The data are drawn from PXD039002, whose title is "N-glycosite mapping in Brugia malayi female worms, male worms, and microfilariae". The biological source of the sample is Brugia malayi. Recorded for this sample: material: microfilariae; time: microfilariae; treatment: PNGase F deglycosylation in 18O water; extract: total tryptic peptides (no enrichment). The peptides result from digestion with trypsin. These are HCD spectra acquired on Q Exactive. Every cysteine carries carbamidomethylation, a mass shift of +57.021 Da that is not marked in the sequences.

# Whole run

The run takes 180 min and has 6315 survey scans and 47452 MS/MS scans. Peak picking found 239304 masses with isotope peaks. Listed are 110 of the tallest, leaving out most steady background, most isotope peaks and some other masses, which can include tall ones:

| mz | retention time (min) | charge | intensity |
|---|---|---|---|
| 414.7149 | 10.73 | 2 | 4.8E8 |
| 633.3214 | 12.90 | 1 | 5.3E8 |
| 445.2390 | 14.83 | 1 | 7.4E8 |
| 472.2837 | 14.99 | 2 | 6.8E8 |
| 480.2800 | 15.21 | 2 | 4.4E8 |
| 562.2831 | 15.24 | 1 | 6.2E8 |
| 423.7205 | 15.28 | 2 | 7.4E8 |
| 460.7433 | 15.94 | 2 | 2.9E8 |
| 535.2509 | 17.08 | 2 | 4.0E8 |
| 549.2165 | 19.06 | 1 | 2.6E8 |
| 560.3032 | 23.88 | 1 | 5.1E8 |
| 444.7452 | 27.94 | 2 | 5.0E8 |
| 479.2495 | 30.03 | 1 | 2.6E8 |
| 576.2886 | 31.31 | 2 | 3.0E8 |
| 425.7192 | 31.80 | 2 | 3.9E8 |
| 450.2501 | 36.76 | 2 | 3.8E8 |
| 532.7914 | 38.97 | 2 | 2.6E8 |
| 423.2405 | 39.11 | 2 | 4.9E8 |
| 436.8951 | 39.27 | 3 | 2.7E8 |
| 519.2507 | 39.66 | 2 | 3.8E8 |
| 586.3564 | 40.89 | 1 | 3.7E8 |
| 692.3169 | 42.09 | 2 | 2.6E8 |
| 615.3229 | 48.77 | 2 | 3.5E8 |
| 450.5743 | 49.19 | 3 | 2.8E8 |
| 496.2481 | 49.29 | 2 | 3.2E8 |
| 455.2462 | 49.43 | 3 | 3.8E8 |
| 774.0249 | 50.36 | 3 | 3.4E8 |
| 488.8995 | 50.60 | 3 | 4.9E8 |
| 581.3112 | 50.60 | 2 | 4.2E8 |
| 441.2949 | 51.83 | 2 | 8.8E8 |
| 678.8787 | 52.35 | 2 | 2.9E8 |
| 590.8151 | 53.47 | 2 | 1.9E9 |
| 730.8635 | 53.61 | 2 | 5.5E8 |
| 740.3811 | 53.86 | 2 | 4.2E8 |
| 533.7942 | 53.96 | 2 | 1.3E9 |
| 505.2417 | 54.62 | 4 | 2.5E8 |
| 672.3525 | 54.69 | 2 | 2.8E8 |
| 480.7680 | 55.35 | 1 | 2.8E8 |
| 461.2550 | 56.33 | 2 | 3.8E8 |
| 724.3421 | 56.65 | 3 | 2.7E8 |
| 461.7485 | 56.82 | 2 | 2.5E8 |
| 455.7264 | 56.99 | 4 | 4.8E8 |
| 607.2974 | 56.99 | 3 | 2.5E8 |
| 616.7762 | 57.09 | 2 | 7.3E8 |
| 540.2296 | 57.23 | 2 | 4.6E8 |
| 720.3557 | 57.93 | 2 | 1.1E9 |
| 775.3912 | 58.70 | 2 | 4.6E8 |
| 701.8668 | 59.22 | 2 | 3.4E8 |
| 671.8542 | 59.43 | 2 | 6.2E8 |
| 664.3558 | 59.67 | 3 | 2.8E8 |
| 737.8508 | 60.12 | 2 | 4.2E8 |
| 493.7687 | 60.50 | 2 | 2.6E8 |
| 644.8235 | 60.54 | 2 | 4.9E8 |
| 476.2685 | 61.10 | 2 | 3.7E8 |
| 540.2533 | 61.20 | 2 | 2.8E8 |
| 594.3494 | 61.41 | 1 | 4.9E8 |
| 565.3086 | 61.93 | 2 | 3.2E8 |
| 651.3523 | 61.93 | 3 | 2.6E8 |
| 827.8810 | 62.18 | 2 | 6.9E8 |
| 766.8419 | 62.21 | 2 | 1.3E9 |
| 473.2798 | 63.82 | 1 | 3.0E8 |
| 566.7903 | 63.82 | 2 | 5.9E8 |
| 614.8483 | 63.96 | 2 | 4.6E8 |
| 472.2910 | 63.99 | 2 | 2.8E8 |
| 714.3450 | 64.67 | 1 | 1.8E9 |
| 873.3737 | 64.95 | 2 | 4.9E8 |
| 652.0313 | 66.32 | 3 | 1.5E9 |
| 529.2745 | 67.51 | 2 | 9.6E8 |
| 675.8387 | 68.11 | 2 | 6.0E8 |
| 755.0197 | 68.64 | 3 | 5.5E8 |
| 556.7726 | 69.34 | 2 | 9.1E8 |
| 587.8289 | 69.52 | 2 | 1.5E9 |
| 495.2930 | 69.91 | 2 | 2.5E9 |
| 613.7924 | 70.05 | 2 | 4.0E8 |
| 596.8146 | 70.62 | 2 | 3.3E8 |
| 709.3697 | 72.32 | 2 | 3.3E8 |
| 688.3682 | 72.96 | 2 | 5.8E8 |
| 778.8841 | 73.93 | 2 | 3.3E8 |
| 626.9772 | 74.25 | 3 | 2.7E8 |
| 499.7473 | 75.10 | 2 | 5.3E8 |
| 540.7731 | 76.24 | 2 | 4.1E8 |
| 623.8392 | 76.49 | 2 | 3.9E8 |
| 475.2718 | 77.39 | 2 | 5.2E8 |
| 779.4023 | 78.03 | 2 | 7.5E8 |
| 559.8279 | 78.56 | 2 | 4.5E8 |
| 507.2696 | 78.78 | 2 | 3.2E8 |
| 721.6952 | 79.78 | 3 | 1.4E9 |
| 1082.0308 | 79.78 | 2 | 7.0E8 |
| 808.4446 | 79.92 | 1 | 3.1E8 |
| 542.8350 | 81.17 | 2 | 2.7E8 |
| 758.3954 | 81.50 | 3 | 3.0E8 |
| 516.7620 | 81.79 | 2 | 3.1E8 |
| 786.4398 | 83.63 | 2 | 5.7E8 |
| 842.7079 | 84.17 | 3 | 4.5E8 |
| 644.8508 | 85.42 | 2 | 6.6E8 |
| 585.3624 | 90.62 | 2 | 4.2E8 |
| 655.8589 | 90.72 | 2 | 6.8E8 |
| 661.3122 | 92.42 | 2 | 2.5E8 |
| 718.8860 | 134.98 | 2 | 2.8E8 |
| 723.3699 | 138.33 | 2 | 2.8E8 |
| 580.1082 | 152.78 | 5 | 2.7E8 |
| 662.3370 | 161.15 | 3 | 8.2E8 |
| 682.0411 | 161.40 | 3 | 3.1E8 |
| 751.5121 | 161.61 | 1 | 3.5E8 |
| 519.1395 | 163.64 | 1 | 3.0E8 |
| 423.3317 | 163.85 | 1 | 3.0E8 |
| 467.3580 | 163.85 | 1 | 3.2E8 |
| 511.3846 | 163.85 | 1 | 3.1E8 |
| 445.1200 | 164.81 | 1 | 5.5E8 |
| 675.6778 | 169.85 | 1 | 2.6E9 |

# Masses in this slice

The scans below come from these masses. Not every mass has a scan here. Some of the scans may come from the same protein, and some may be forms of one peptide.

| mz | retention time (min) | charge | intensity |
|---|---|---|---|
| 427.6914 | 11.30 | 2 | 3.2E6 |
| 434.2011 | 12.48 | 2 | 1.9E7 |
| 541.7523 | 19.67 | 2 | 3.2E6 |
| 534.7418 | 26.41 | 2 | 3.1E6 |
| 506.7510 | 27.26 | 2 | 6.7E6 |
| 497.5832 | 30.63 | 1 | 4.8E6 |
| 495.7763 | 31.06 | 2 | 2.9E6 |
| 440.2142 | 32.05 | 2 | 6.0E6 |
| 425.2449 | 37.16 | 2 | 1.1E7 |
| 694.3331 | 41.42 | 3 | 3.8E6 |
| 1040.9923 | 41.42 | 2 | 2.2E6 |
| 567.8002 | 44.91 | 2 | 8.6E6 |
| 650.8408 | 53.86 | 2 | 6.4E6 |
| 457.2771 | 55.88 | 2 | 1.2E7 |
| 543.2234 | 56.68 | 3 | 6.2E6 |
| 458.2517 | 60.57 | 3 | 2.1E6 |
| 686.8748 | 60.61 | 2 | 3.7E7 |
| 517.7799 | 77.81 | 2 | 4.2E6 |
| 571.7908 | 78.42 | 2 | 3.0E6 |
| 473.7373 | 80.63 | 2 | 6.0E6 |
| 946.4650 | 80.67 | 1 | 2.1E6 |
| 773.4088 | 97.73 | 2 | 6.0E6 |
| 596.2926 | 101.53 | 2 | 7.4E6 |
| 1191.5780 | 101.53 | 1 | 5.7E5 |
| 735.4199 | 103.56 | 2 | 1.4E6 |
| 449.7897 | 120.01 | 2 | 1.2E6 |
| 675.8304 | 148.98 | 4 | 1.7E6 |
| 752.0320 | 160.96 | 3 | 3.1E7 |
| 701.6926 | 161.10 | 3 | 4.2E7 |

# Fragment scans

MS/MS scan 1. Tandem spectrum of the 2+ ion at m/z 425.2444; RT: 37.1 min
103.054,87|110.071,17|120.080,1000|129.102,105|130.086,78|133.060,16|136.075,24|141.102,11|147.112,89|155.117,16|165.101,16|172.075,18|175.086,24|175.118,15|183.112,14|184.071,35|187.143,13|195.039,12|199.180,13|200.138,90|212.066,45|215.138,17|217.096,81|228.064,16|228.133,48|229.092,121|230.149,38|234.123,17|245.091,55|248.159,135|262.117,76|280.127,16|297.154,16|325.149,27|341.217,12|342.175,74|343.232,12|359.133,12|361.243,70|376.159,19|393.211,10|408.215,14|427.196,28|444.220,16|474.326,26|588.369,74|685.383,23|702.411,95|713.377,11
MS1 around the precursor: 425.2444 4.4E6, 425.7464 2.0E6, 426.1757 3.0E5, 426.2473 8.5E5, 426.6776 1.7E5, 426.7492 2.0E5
Peak identities: y1 +K at 147.11 | y2 +T at 248.16 | y3 +I at 361.24 | y4 +I at 474.33 | y5 +N at 588.37 | y6 +N at 702.41 | b2 +FN at 262.12 | b3 +N at 376.16 | y1-H2O at 129.10 | y1-NH3 at 130.09 | y2-H2O at 230.15 | y3-H2O at 343.23 | y6-NH3 at 685.38 | b2-NH3 at 245.09 | b3-NH3 at 359.13 | a2 at 234.12 | internal IT-CO at 187.14 | internal NI-CO at 200.14 | internal IT at 215.14 | internal NI at 228.13 | internal NN at 229.09 | internal NII at 341.22 | internal NNI at 342.18 | imm. F at 120.08
Candidates, best first:
1) FNNIITK	99%
From: Large ribosomal subunit protein eL18 (Bma-rpl-18, A0A1I9G167)

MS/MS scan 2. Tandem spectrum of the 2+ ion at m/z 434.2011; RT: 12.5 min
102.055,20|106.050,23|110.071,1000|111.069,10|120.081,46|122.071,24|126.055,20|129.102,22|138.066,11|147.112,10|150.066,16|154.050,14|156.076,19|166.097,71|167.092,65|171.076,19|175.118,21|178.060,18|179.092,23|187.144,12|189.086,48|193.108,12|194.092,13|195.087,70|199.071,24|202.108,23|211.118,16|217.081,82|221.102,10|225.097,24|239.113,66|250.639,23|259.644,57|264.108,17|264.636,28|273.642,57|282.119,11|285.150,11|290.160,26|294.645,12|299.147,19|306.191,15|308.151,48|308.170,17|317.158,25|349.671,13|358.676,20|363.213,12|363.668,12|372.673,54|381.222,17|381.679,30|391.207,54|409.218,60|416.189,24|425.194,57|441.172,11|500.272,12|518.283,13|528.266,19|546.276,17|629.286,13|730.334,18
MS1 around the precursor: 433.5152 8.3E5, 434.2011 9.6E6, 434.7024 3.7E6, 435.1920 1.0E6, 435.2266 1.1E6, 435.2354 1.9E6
Peak identities: none
Candidates, best first: no peptide assigned

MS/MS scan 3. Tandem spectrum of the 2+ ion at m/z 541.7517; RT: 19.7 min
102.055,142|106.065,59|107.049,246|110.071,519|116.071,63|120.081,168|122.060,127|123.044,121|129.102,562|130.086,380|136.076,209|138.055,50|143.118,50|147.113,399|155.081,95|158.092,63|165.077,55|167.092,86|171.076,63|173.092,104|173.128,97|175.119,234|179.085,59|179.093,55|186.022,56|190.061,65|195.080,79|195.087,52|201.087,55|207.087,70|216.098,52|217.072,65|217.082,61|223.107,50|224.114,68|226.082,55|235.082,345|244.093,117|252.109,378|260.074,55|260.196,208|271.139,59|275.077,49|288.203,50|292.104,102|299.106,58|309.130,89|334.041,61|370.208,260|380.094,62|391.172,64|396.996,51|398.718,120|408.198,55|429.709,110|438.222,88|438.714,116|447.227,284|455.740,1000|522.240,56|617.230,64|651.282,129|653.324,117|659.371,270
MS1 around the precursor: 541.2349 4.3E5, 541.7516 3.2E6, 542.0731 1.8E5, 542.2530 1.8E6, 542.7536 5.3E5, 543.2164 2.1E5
Peak identities: none
Candidates, best first: not identified

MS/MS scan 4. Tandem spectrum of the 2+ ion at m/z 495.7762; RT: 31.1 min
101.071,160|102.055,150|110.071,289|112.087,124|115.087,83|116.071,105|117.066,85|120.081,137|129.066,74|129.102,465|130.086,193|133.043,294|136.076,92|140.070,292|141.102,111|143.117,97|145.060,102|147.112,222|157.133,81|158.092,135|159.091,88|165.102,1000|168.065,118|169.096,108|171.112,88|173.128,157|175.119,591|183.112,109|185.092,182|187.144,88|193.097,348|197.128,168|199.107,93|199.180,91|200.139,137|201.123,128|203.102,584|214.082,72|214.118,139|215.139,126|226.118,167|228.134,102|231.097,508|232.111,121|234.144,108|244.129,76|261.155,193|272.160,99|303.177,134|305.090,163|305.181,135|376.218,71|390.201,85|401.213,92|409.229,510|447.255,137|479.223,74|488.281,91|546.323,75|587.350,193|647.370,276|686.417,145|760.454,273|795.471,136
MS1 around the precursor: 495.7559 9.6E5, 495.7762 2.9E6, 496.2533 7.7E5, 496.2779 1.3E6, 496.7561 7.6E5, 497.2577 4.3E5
Peak identities: y1 +K at 147.11 | y2 +S at 234.14 | y3 +A at 305.18 | y4 +A at 376.22 | y5 +A at 447.26 | y6 +V at 546.32 | y7 +T at 647.37 | y8 +I at 760.45 | b2 +TE at 231.10 | y1-H2O at 129.10 | y1-NH3 at 130.09 | a2 at 203.10 | internal AAA at 214.12 | internal TVA at 272.16 | imm. E at 102.06
Candidates, best first:
1) TEITVAAASK	99%
From: proteasome endopeptidase complex (bma-pbs-5, A0A0H5S712)

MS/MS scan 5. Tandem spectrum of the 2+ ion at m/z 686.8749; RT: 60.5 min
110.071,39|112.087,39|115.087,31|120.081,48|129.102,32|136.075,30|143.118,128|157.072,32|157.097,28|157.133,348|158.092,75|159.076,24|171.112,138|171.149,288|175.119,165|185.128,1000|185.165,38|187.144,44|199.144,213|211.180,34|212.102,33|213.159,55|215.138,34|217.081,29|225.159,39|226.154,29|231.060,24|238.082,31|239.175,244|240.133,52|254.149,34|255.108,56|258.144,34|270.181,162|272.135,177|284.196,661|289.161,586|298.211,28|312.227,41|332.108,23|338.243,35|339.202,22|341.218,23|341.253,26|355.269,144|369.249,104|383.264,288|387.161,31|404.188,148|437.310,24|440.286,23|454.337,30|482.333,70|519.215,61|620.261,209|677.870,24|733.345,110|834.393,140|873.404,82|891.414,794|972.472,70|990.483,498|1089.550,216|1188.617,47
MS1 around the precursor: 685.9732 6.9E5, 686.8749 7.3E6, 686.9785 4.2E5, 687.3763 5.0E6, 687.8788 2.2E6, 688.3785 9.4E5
Peak identities: y1 +R at 175.12 | y2 +N at 289.16 | y3 +D at 404.19 | y4 +D at 519.22 | y5 +T at 620.26 | y6 +I at 733.35 | y7 +T at 834.39 | y8 +G at 891.41 | y9 +V at 990.48 | y10 +V at 1089.55 | y11 +V at 1188.62 | b2 +IA at 185.13 | b3 +V at 284.20 | b4 +V at 383.26 | b5 +V at 482.33 | y1-NH3 at 158.09 | y2-NH3 at 272.14 | y3-NH3 at 387.16 | y8-H2O at 873.40 | y9-H2O at 972.47 | a2 at 157.13 | a4 at 355.27 | a5 at 454.34 | prec-H2O^2 at 677.87 | internal VG-CO at 129.10 | internal AV-CO at 143.12 | internal VG at 157.10 | internal GT at 159.08 | internal AV at 171.11 | internal VV-CO at 171.15 | internal TI-CO at 187.14 | internal VV at 199.14 | internal TI at 215.14 | internal TD at 217.08 | internal DD at 231.06 | internal VGT-H2O at 240.13 | internal VGT at 258.14 | internal AVV at 270.18 | internal VVV at 298.21 | internal TDD at 332.11 | internal AVVV at 369.25 | imm. R-NH3 at 112.09
Candidates, best first:
1) IAVVVGTITDDNR	99%
From: Large ribosomal subunit protein eL18 (Bma-rpl-18, A0A1I9G167)

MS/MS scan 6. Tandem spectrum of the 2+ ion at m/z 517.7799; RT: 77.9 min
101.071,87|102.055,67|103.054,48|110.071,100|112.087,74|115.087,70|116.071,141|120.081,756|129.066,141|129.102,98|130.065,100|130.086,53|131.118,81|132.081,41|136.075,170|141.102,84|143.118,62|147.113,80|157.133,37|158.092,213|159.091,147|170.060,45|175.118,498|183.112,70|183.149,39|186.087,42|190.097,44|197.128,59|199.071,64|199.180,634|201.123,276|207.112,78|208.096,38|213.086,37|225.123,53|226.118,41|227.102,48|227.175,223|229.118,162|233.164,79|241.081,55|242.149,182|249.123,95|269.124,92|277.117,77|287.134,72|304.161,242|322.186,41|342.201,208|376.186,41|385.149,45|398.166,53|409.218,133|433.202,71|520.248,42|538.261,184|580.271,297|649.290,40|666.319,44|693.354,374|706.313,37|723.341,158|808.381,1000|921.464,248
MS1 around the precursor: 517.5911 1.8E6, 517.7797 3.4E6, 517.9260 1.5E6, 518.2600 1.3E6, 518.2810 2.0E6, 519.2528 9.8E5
Peak identities: y1 +R at 175.12 | y2 +E at 304.16 | y3 +E at 433.20 | y4 +F at 580.27 | y5 +I at 693.35 | y6 +D at 808.38 | y7 +L at 921.46 | b2 +IL at 227.18 | b3 +D at 342.20 | y1-NH3 at 158.09 | y2-NH3 at 287.13 | a2 at 199.18 | internal LD-CO at 201.12 | internal LD at 229.12 | internal FE-CO at 249.12 | internal FE at 277.12 | internal DIF at 376.19 | imm. E at 102.06 | imm. R-NH3 at 112.09 | imm. F at 120.08
Candidates, best first:
1) ILDIFEER	99%
From: Bm3393 (Bma-cids-2.2, A0A0K0JA29)

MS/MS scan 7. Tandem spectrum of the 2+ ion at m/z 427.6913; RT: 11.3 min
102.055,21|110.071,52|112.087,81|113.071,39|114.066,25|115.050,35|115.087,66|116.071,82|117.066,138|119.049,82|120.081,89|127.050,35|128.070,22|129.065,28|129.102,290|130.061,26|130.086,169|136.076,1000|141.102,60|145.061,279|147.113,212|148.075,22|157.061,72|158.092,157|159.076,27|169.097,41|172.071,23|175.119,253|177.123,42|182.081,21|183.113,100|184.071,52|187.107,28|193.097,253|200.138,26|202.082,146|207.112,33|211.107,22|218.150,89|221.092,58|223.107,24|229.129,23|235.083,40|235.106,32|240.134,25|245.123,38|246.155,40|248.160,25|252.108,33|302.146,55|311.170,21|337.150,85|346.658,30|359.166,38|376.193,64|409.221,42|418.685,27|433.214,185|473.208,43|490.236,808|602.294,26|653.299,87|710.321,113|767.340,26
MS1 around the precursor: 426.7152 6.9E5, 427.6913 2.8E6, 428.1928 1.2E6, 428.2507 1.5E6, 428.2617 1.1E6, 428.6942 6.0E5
Peak identities: y1 +R at 175.12 | y4 +GGS at 376.19 | y5 +G at 433.21 | y6 +G at 490.24 | y7 +Y at 653.30 | y8 +G at 710.32 | y9 +G at 767.34 | b2 +SG at 145.06 | b3 +G at 202.08 | y1-NH3 at 158.09 | y2-NH3 at 245.12 | y3-NH3 at 302.15 | y4-NH3 at 359.17 | y6-NH3 at 473.21 | y8-H2O^2 at 346.66 | b2-H2O at 127.05 | b3-H2O at 184.07 | a2 at 117.07 | prec-H2O^2 at 418.69 | internal GG at 115.05 | internal GGG at 172.07 | internal GY-CO at 193.10 | internal GY at 221.09 | imm. R-NH3 at 112.09 | imm. Y at 136.08
Candidates, best first:
1) SGGYGGGGSR	99%
From: Bm12845, isoform a (Bm12845, A0A0J9Y4H7)

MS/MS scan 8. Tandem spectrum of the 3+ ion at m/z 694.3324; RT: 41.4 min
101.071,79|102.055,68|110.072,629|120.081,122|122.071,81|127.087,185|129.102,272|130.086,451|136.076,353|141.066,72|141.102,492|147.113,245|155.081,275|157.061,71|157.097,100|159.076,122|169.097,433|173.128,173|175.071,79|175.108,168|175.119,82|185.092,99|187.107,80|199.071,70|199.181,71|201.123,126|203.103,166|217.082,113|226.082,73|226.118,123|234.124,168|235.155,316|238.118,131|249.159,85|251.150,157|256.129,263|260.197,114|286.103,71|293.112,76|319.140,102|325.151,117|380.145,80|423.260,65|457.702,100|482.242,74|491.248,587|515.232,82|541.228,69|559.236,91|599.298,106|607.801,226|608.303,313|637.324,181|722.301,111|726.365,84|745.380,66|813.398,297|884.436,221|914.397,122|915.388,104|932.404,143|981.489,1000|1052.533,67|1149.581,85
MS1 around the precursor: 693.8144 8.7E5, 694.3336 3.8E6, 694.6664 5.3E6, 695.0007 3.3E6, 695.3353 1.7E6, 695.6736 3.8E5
Peak identities: y1 +K at 147.11 | y2 +I at 260.20 | y3 +Y at 423.26 | y6 +SSE at 726.37 | y7 +S at 813.40 | y8 +A at 884.44 | y9 +P at 981.49 | y9^2 at 491.25 | y10 +A at 1052.53 | y11 +P at 1149.58 | b2 +TT at 203.10 | b10 at 932.40 | y1-H2O at 129.10 | y1-NH3 at 130.09 | y9-H2O^2 at 482.24 | b2-H2O at 185.09 | b10-H2O at 914.40 | b10-NH3 at 915.39 | a2 at 175.11 | internal GPA at 226.12 | internal TGP-H2O at 238.12 | internal TGP at 256.13 | internal SEY at 380.15 | internal PASSSE at 559.24 | imm. E at 102.06 | imm. Y at 136.08
Candidates, best first:
1) TTGNNNTATGPAPASSSEYIK	99%
From: Small ubiquitin-related modifier (bma-smo-1, A0A1P6BLT8)

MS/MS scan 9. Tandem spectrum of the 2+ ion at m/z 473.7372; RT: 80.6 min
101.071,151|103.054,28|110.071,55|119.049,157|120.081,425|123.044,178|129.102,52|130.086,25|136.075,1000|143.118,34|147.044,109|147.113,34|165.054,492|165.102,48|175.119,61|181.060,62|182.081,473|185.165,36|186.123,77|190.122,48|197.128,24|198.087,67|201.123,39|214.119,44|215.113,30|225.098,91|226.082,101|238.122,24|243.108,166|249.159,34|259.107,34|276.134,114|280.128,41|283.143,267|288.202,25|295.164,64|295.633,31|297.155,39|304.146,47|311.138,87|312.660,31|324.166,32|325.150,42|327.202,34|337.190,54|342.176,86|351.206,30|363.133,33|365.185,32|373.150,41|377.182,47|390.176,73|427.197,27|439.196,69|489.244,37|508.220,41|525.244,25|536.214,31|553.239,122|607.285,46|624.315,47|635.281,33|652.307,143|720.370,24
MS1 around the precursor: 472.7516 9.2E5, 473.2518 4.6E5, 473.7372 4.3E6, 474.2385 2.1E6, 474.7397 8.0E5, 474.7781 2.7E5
Peak identities: y1 +Y at 182.08 | y2 +L at 295.16 | b2 +YF at 311.14 | b3 +Q at 439.20 | b4 +N at 553.24 | b5 +V at 652.31 | b4-NH3 at 536.21 | b5-NH3 at 635.28 | a2 at 283.14 | a4 at 525.24 | a5 at 624.32 | internal NV-CO at 186.12 | internal NV at 214.12 | internal QN-CO at 215.11 | internal QN at 243.11 | internal FQ at 276.13 | internal NVL at 327.20 | internal QNV at 342.18 | internal FQN at 390.18 | internal FQNV at 489.24 | imm. Q at 101.07 | imm. F at 120.08 | imm. Y at 136.08
Candidates, best first:
1) YFQNVLY	95%
From: proteasome endopeptidase complex (bma-pbs-5, A0A0H5S712)

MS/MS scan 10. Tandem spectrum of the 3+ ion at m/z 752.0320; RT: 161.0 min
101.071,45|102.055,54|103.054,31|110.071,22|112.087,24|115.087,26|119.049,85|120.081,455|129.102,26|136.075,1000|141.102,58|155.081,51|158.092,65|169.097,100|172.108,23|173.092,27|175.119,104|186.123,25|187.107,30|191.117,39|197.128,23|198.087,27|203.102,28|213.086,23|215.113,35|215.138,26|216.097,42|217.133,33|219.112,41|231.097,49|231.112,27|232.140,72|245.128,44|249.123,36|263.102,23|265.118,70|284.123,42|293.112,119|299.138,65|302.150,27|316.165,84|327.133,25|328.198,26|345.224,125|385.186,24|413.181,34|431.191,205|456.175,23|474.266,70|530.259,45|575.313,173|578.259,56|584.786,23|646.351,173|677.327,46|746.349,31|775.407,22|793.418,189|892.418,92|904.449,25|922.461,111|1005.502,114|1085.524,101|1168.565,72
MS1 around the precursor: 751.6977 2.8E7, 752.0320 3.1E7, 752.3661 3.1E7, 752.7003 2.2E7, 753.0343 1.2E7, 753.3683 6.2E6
Peak identities: y1 +R at 175.12 | y2 +G at 232.14 | y3 +L at 345.22 | y4 +E at 474.27 | y5 +T at 575.31 | y6 +A at 646.35 | y7 +F at 793.42 | y8 +E at 922.46 | y9 +Y at 1085.52 | b2 +FP at 245.13 | b3 +A at 316.17 | b5 +FD at 578.26 | b6 +V at 677.33 | b8 +SQ at 892.42 | b9 +L at 1005.50 | b10 +Y at 1168.57 | y1-NH3 at 158.09 | y2-NH3 at 215.11 | y3-NH3 at 328.20 | y7-H2O at 775.41 | y8-H2O at 904.45 | b7-H2O at 746.35 | a2 at 217.13 | internal PA-CO at 141.10 | internal AT-H2O at 155.08 | internal PA at 169.10 | internal AT at 173.09 | internal VS at 187.11 | internal AF-CO at 191.12 | internal SQ-H2O at 198.09 | internal TE-CO at 203.10 | internal TE-H2O at 213.09 | internal SQ at 216.10 | internal AF at 219.11 | internal TE at 231.10 | internal FD at 263.10 | internal YE-CO at 265.12 | internal YE at 293.11 | internal YY-CO at 299.14 | internal YY at 327.13 | internal PAFD at 431.19 | internal YYE at 456.18 | internal PAFDV at 530.26 | imm. Q at 101.07 | imm. E at 102.06 | imm. R-NH3 at 112.09 | imm. F at 120.08 | imm. Y at 136.08
Candidates, best first:
1) FPAFDVSQLYYEFATELGR selected as M+1	98%
From: proteasome endopeptidase complex (bma-pbs-5, A0A0H5S712)

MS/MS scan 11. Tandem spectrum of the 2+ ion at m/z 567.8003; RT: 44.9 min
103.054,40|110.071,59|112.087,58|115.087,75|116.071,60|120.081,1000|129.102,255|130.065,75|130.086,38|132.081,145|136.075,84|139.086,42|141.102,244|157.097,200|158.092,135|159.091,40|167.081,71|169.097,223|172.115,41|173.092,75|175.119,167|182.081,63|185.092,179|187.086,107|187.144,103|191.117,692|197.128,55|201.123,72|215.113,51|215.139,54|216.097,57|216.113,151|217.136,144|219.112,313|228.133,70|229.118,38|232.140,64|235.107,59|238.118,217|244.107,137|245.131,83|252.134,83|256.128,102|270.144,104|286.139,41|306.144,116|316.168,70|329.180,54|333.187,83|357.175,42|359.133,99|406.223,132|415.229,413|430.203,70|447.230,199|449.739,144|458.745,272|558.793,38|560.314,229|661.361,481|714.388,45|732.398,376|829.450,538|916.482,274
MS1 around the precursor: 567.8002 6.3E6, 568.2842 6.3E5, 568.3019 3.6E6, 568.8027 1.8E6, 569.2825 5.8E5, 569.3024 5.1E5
Peak identities: y1 +R at 175.12 | y2 +G at 232.14 | y3 +T at 333.19 | y4 +N at 447.23 | y5 +L at 560.31 | y6 +T at 661.36 | y7 +A at 732.40 | y8 +P at 829.45 | y8^2 at 415.23 | y9 +S at 916.48 | y9^2 at 458.75 | b2 +AF at 219.11 | b3 +S at 306.14 | y1-NH3 at 158.09 | y2-NH3 at 215.11 | y4-NH3 at 430.20 | y7-H2O at 714.39 | y8-H2O^2 at 406.22 | y9-H2O^2 at 449.74 | a2 at 191.12 | prec-H2O^2 at 558.79 | internal PA-CO at 141.10 | internal SP-CO at 157.10 | internal SP-H2O at 167.08 | internal PA at 169.10 | internal AT at 173.09 | internal SP at 185.09 | internal TL-CO at 187.14 | internal TL-H2O at 197.13 | internal TL at 215.14 | internal NT at 216.10 | internal LN at 228.13 | internal FS at 235.11 | internal SPA-H2O at 238.12 | internal PAT-H2O at 252.13 | internal SPA at 256.13 | internal PAT at 270.14 | internal TLN at 329.18 | internal SPAT at 357.18 | imm. R-NH3 at 112.09 | imm. F at 120.08
Candidates, best first:
1) AFSPATLNTGR	99%
From: BMA-SEC-61 (bma-sec-61.a, A0A0H5S763)

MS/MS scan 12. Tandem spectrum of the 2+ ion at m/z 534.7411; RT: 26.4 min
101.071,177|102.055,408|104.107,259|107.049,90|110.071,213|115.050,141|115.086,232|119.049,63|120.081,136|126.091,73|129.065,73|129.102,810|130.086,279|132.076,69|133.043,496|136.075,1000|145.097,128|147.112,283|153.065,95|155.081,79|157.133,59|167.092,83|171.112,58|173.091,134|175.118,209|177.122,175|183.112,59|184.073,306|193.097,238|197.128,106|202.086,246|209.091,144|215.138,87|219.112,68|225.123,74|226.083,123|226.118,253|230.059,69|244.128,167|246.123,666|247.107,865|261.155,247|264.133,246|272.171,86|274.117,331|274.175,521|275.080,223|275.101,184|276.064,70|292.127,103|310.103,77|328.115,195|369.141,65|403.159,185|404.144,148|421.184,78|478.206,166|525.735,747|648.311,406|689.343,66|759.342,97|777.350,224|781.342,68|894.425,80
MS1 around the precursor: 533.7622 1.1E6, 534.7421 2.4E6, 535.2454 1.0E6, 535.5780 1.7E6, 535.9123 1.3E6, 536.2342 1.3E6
Peak identities: y1 +K at 147.11 | y2 +N at 261.16 | y3 +C at 421.18 | y4 +G at 478.21 | y7 +ELG at 777.35 | b2 +QY at 292.13 | y1-H2O at 129.10 | y1-NH3 at 130.09 | y2-NH3 at 244.13 | y7-H2O at 759.34 | b2-H2O at 274.12 | b2-NH3 at 275.10 | b3-H2O at 403.16 | b3-NH3 at 404.14 | a1 at 101.07 | a2 at 264.13 | prec-H2O^2 at 525.74 | internal GGC at 275.08 | imm. E at 102.06 | imm. C(cam) at 133.04 | imm. Y at 136.08
Candidates, best first:
1) QYELGGCNK	99%
From: Bm12845, isoform a (Bm12845, A0A0J9Y4H7)

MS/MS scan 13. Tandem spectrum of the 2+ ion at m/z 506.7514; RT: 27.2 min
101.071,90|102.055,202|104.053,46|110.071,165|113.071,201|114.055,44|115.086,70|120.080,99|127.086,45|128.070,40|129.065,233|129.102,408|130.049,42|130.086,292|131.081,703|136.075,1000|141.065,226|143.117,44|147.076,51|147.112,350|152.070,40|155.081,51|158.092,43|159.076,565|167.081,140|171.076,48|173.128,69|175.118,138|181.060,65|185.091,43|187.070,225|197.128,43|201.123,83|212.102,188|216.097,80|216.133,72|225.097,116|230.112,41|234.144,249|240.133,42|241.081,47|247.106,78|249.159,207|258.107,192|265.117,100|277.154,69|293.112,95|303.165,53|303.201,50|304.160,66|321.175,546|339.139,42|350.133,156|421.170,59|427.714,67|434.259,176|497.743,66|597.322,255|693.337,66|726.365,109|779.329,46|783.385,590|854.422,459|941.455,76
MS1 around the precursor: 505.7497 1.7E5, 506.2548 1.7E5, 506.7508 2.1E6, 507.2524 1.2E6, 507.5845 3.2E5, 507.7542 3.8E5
Peak identities: y1 +K at 147.11 | y2 +S at 234.14 | y3 +S at 321.18 | y4 +I at 434.26 | y5 +Y at 597.32 | y6 +E at 726.37 | y7 +G at 783.39 | y8 +A at 854.42 | y8^2 at 427.71 | y9 +S at 941.46 | b2 +AS at 159.08 | b3 +A at 230.11 | y1-H2O at 129.10 | y1-NH3 at 130.09 | y2-H2O at 216.13 | y3-H2O at 303.17 | b2-H2O at 141.07 | b3-H2O at 212.10 | a2 at 131.08 | prec-H2O^2 at 497.74 | internal AG-CO at 101.07 | internal AG at 129.07 | internal IS-CO at 173.13 | internal GE at 187.07 | internal IS at 201.12 | internal SAG at 216.10 | internal YI-CO at 249.16 | internal AGE at 258.11 | internal EY-CO at 265.12 | internal YI at 277.15 | internal EY at 293.11 | internal GEY at 350.13 | internal AGEY at 421.17 | imm. E at 102.06 | imm. Y at 136.08
Candidates, best first:
1) ASAGEYISSK	99%
From: proteasome endopeptidase complex (bma-pbs-5, A0A0H5S712)

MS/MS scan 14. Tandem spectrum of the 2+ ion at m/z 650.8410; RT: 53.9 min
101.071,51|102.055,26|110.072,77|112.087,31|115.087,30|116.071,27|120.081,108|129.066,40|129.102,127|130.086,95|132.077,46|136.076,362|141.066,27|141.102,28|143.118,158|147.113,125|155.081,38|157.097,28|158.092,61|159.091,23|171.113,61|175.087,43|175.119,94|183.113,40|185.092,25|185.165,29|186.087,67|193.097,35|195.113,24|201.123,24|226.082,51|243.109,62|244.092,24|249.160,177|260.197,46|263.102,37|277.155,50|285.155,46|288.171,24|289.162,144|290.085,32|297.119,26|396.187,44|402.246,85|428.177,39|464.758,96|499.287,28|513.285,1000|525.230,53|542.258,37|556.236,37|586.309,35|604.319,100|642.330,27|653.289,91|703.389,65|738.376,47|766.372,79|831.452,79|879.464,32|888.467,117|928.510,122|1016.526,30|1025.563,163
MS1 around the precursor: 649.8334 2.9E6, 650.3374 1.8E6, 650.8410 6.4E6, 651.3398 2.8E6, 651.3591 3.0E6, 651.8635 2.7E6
Peak identities: none
Candidates, best first: unidentified

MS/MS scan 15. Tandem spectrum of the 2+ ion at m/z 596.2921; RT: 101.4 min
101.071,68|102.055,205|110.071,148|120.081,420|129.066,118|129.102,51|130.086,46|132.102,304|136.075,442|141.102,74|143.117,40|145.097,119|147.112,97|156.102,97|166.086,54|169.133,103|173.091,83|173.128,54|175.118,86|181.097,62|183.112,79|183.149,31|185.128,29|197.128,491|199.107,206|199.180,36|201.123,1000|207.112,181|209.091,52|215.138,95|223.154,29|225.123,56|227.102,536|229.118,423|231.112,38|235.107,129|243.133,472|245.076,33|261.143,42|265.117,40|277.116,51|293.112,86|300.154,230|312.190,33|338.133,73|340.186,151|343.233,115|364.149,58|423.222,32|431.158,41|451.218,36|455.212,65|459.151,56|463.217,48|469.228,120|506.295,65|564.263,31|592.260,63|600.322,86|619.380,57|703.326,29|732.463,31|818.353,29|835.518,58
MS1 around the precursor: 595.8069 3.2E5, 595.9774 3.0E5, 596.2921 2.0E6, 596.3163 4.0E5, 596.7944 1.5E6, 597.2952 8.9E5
Peak identities: y1 +I at 132.10 | y2 +E at 261.14 | y5 +PEI at 600.32 | b2 +DI at 229.12 | b3 +A at 300.15 | b4 +Y at 463.22 | b5 +E at 592.26 | b7 +PE at 818.35 | y2-H2O at 243.13 | a2 at 201.12 | a5 at 564.26 | internal PEI at 340.19 | internal AYE at 364.15 | internal EPEI at 469.23 | imm. E at 102.06 | imm. Y at 136.08
Candidates, best first:
1) DIAYEPEIEI	99%
From: proteasome endopeptidase complex (bma-pbs-5, A0A0H5S712)

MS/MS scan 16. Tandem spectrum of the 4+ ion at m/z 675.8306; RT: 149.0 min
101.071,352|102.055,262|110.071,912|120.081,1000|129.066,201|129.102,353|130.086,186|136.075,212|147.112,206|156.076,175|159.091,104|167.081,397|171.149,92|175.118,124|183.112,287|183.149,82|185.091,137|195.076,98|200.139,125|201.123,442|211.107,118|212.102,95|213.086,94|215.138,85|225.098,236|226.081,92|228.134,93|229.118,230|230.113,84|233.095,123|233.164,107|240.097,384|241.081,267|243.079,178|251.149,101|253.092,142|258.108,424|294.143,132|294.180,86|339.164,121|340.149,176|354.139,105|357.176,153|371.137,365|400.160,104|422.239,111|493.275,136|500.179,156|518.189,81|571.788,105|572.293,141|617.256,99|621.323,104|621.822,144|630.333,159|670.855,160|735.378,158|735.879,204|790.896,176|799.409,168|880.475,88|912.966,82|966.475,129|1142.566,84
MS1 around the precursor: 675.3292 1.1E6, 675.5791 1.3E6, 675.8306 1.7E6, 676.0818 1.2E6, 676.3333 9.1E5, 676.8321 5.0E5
Peak identities: y1 +K at 147.11 | y2 +F at 294.18 | y3^2 +A at 183.11 | y4 +G at 422.24 | y5 +A at 493.28 | y6 +H at 630.33 | y8 +HL at 880.48 | y10 +FD at 1142.57 | y10^2 at 571.79 | y11^2 +V at 621.32 | y12^2 +V at 670.86 | y13^2 +E at 735.38 | y14^2 +Q at 799.41 | y16^2 +NL at 912.97 | b4 at 518.19 | b5 +V at 617.26 | y1-H2O at 129.10 | y1-NH3 at 130.09 | y14-NH3^2 at 790.90 | b2-H2O at 243.08 | b3-H2O at 371.14 | b4-H2O at 500.18 | a1 at 102.06 | a2 at 233.10 | internal AG at 129.07 | internal NL-CO at 200.14 | internal EV-CO at 201.12 | internal EV-H2O at 211.11 | internal DH-CO at 225.10 | internal NL at 228.13 | internal EV at 229.12 | internal QE-CO at 230.11 | internal QE-H2O at 240.10 | internal HL at 251.15 | internal DH at 253.09 | internal QE at 258.11 | internal QEV-H2O at 339.16 | internal QEV at 357.18 | internal FDH at 400.16 | imm. Q at 101.07 | imm. H at 110.07 | imm. F at 120.08 | y10^2 13C at 572.29 | y11^2 13C at 621.82 | y13^2 13C at 735.88
Candidates, best first:
1) EMQEVEQNLQEVVFDHLHAGAFK selected as M+2	95%
2) EQMEVEQNLQEVVFDHLHAGAFK selected as M+2	5%
These differ by one swap of neighbours.
From: Mitochondrial-processing peptidase subunit beta (bma-mppb-1, A0A1P6BLX7)

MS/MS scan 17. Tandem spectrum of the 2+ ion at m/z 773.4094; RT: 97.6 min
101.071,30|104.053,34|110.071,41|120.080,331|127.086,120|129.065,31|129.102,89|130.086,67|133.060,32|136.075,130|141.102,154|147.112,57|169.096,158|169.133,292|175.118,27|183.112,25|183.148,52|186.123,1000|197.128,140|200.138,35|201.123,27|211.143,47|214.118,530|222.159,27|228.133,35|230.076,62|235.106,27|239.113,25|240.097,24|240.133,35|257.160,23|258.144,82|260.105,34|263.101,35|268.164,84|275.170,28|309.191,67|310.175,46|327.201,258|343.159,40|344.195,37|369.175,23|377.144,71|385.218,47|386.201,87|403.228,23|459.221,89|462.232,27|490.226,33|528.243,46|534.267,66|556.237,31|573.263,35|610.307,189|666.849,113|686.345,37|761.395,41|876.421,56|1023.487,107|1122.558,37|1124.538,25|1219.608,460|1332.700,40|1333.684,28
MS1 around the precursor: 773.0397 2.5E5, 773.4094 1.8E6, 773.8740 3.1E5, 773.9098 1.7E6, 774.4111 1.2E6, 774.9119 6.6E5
Peak identities: none
Candidates, best first: unknown

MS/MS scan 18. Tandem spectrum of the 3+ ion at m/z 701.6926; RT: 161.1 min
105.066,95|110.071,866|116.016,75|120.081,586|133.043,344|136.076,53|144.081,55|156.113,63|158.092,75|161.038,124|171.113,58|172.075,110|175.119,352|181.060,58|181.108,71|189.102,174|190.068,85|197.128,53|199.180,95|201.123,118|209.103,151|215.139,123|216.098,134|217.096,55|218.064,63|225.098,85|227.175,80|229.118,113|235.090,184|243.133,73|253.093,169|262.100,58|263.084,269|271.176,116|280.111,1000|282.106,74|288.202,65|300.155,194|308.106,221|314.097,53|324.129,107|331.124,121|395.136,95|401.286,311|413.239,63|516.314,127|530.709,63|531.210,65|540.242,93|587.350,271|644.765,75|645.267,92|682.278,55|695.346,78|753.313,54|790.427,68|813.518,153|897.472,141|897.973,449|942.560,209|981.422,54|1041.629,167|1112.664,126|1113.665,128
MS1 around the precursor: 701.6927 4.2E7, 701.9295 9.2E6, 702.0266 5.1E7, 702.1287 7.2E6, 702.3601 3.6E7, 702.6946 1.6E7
Peak identities: y1 +R at 175.12 | y2 +L at 288.20 | y3 +I at 401.29 | y4 +D at 516.31 | y5 +A at 587.35 | y7 +IL at 813.52 | y8 +E at 942.56 | y9 +V at 1041.63 | y10 +A at 1112.66 | y16^2 at 897.47 | b2 +CF at 308.11 | b3 +S at 395.14 | b9^2 at 530.71 | b11^2 +VE at 644.77 | y1-NH3 at 158.09 | y2-NH3 at 271.18 | a1 at 133.04 | a2 at 280.11 | prec-NH3^3 at 695.35 | internal AV at 171.11 | internal HA-CO at 181.11 | internal IL-CO at 199.18 | internal VE-CO at 201.12 | internal HA at 209.10 | internal EI-CO at 215.14 | internal SQ at 216.10 | internal DH-CO at 225.10 | internal IL at 227.18 | internal VE at 229.12 | internal EI at 243.13 | internal DH at 253.09 | internal AVE at 300.16 | internal DHA at 324.13 | internal SQD at 331.12 | internal AVEI at 413.24 | imm. H at 110.07 | imm. F at 120.08 | b9^2 13C at 531.21 | b11^2 13C at 645.27 | y16^2 13C at 897.97 | y10 13C at 1113.67
Candidates, best first:
1) CFSQDVDHAVEILADILR selected as M+2	90%
From: Mitochondrial-processing peptidase subunit beta (bma-mppb-1, A0A1P6BLX7)

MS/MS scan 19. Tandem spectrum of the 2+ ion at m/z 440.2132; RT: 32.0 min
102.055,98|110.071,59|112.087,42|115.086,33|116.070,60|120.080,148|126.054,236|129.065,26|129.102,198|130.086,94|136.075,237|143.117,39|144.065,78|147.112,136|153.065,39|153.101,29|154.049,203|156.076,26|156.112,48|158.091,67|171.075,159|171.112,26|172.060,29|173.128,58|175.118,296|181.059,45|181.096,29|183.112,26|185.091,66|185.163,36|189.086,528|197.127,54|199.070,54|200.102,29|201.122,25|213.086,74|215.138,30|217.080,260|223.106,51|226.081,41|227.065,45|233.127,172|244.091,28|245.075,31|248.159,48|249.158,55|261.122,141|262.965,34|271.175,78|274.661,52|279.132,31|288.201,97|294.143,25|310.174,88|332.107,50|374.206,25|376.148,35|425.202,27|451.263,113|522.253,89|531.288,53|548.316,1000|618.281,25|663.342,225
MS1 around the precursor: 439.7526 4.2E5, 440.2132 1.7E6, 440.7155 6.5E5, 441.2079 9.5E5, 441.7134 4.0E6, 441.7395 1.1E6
Peak identities: y1 +R at 175.12 | y2 +L at 288.20 | y3 +Y at 451.26 | y4 +P at 548.32 | y4^2 at 274.66 | y5 +D at 663.34 | b2 +SE at 217.08 | b3 +D at 332.11 | y1-NH3 at 158.09 | y2-NH3 at 271.18 | y4-NH3 at 531.29 | b2-H2O at 199.07 | a2 at 189.09 | internal DP-CO at 185.09 | internal DP at 213.09 | internal ED-H2O at 227.07 | internal PY-CO at 233.13 | internal ED at 245.08 | internal PY at 261.12 | internal PYL at 374.21 | internal DPY at 376.15 | imm. E at 102.06 | imm. R-NH3 at 112.09 | imm. Y at 136.08
Candidates, best first:
1) SEDPYLR	95%
From: Large ribosomal subunit protein eL18 (Bma-rpl-18, A0A1I9G167)

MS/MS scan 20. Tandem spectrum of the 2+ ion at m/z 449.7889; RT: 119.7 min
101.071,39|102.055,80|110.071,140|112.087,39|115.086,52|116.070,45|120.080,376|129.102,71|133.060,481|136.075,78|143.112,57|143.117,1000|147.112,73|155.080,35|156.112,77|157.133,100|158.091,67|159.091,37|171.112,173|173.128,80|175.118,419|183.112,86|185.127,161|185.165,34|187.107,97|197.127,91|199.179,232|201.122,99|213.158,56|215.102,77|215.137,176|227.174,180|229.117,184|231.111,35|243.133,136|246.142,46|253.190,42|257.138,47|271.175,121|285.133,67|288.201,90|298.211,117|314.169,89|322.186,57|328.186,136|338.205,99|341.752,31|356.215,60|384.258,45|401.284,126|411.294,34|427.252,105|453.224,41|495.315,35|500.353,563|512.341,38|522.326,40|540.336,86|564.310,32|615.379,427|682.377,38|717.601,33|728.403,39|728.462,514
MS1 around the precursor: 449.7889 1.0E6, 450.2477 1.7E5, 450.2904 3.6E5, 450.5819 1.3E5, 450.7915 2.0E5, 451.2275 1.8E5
Peak identities: y1 +R at 175.12 | y2 +I at 288.20 | y3 +L at 401.28 | y4 +V at 500.35 | y5 +D at 615.38 | y6 +L at 728.46 | b2 +GI at 171.11 | y1-NH3 at 158.09 | y2-NH3 at 271.18 | y3-NH3 at 384.26 | a2 at 143.12 | internal VL-CO at 185.17 | internal DV-CO at 187.11 | internal IL-CO at 199.18 | internal LD-CO at 201.12 | internal VL at 213.16 | internal DV at 215.10 | internal IL at 227.17 | internal LD at 229.12 | internal LDV at 328.19 | imm. R-NH3 at 112.09
Candidates, best first:
1) GILDVLIR	99%
From: ADP/ATP translocase (Bm6046, A0A0H5S8N9)

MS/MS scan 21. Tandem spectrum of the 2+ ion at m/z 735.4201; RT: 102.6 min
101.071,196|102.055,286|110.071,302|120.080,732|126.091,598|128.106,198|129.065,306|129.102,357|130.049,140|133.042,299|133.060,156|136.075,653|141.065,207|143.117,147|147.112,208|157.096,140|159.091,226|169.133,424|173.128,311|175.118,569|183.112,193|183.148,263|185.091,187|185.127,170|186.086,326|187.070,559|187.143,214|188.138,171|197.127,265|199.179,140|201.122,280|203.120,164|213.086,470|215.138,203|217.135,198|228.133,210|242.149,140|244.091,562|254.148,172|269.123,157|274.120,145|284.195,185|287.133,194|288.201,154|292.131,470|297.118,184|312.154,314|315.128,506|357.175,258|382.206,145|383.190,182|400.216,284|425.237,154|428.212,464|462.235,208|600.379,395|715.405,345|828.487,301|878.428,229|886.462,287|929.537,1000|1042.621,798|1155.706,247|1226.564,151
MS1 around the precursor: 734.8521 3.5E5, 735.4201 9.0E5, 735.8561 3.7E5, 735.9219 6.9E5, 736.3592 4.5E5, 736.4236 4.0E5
Peak identities: y1 +R at 175.12 | y2 +L at 288.20 | y5 +QLA at 600.38 | y6 +D at 715.41 | y7 +L at 828.49 | y8 +T at 929.54 | y9 +I at 1042.62 | y10 +I at 1155.71 | b2 +AG at 129.07 | b3 +G at 186.09 | b4 +E at 315.13 | b5 +I at 428.21 | b4-H2O at 297.12 | a2 at 101.07 | a4 at 287.13 | a5 at 400.22 | internal GGE at 244.09 | internal LDQ at 357.18 | imm. E at 102.06
Candidates, best first:
1) AGGEIITLDQLALR	99%
From: Large ribosomal subunit protein eL18 (Bma-rpl-18, A0A1I9G167)

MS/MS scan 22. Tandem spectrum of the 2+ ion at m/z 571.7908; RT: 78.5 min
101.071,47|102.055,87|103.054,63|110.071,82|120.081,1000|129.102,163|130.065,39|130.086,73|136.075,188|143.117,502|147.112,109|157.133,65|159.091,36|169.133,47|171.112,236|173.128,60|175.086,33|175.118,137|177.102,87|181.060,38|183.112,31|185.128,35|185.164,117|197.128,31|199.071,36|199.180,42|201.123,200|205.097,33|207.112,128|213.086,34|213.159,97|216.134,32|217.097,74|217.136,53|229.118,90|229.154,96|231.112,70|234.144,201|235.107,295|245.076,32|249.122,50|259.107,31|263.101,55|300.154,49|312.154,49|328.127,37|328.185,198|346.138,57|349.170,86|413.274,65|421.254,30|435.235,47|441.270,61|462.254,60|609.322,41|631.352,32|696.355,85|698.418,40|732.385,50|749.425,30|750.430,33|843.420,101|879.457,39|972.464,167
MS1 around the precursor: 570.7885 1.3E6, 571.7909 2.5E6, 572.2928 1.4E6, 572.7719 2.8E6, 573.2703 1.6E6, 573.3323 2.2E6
Peak identities: y1 +K at 147.11 | y2 +S at 234.14 | y3 +D at 349.17 | y4 +L at 462.25 | y5 +F at 609.32 | y6 +S at 696.36 | y7 +F at 843.42 | y8 +E at 972.46 | b2 +AV at 171.11 | b3 +E at 300.15 | y1-H2O at 129.10 | y1-NH3 at 130.09 | y2-H2O at 216.13 | a2 at 143.12 | internal VE-CO at 201.12 | internal FS-CO at 207.11 | internal FS-H2O at 217.10 | internal VE at 229.12 | internal FS at 235.11 | imm. E at 102.06 | imm. F at 120.08
Candidates, best first:
1) AVEFSFLDSK	99%
From: Uncharacterized protein (Bm3806, A0A4E9EY37)

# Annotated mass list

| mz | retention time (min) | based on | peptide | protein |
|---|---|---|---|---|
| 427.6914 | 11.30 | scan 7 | SGGYGGGGSR | Bm12845, isoform a (A0A0J9Y4H7) |
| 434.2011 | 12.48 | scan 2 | unknown | - |
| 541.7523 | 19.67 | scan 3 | unknown | - |
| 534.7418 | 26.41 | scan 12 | QYELGGCNK | Bm12845, isoform a (A0A0J9Y4H7) |
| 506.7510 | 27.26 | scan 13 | ASAGEYISSK | bma-pbs-5 |
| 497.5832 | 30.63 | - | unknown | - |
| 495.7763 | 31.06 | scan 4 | TEITVAAASK | bma-pbs-5 |
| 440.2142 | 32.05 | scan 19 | SEDPYLR | Bma-rpl-18 |
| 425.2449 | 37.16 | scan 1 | FNNIITK | Bma-rpl-18 |
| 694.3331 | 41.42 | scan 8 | TTGNNNTATGPAPASSSEYIK | bma-smo-1 |
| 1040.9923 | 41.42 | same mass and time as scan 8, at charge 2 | TTGNNNTATGPAPASSSEYIK | bma-smo-1 |
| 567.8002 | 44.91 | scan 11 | AFSPATLNTGR | bma-sec-61.a |
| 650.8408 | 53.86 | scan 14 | unknown | - |
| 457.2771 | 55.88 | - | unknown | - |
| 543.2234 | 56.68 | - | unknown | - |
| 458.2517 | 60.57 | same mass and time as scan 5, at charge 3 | IAVVVGTITDDNR | Bma-rpl-18 |
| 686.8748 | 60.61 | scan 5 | IAVVVGTITDDNR | Bma-rpl-18 |
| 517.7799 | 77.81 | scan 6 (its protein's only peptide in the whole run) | ILDIFEER | Bma-cids-2.2 (rests on one peptide) |
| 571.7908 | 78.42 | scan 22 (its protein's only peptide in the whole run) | AVEFSFLDSK | Uncharacterized protein (A0A4E9EY37) (rests on one peptide) |
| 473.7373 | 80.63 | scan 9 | YFQNVLY | bma-pbs-5 |
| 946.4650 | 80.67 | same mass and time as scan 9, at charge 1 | YFQNVLY | bma-pbs-5 |
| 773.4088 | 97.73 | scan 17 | unknown | - |
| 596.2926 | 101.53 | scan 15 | DIAYEPEIEI | bma-pbs-5 |
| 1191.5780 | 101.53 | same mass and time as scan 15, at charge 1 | DIAYEPEIEI | bma-pbs-5 |
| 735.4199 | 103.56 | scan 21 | AGGEIITLDQLALR | Bma-rpl-18 |
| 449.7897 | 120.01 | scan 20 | GILDVLIR | ADP/ATP translocase (A0A0H5S8N9) |
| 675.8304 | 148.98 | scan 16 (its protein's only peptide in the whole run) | EMQEVEQNLQEVVFDHLHAGAFK selected as M+2 | bma-mppb-1 (rests on one peptide) |
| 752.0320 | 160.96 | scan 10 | FPAFDVSQLYYEFATELGR selected as M+1 | bma-pbs-5 |
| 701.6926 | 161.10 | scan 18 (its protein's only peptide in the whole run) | CFSQDVDHAVEILADILR selected as M+2 | bma-mppb-1 (rests on one peptide) |

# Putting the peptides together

- Scans 1, 5, 19 and 21: 4 peptides of Large ribosomal subunit protein eL18 (Bma-rpl-18, A0A1I9G167). These scans cover residues 68-74, 91-97, 127-139 and 164-177 of its 236 residues.
- Scans 4, 9, 10, 13 and 15: 5 peptides of proteasome endopeptidase complex (bma-pbs-5, A0A0H5S712). These scans cover residues 82-91, 134-150 and 249-277 of its 277 residues.
- Scans 7 and 12: 2 peptides of Bm12845, isoform a (Bm12845, A0A0J9Y4H7). These scans cover residues 165-173 and 226-235 of its 247 residues.
- Scans 16 and 18: 2 peptides of Mitochondrial-processing peptidase subunit beta (bma-mppb-1, A0A1P6BLX7). These scans cover residues 138-155 and 174-196 of its 476 residues.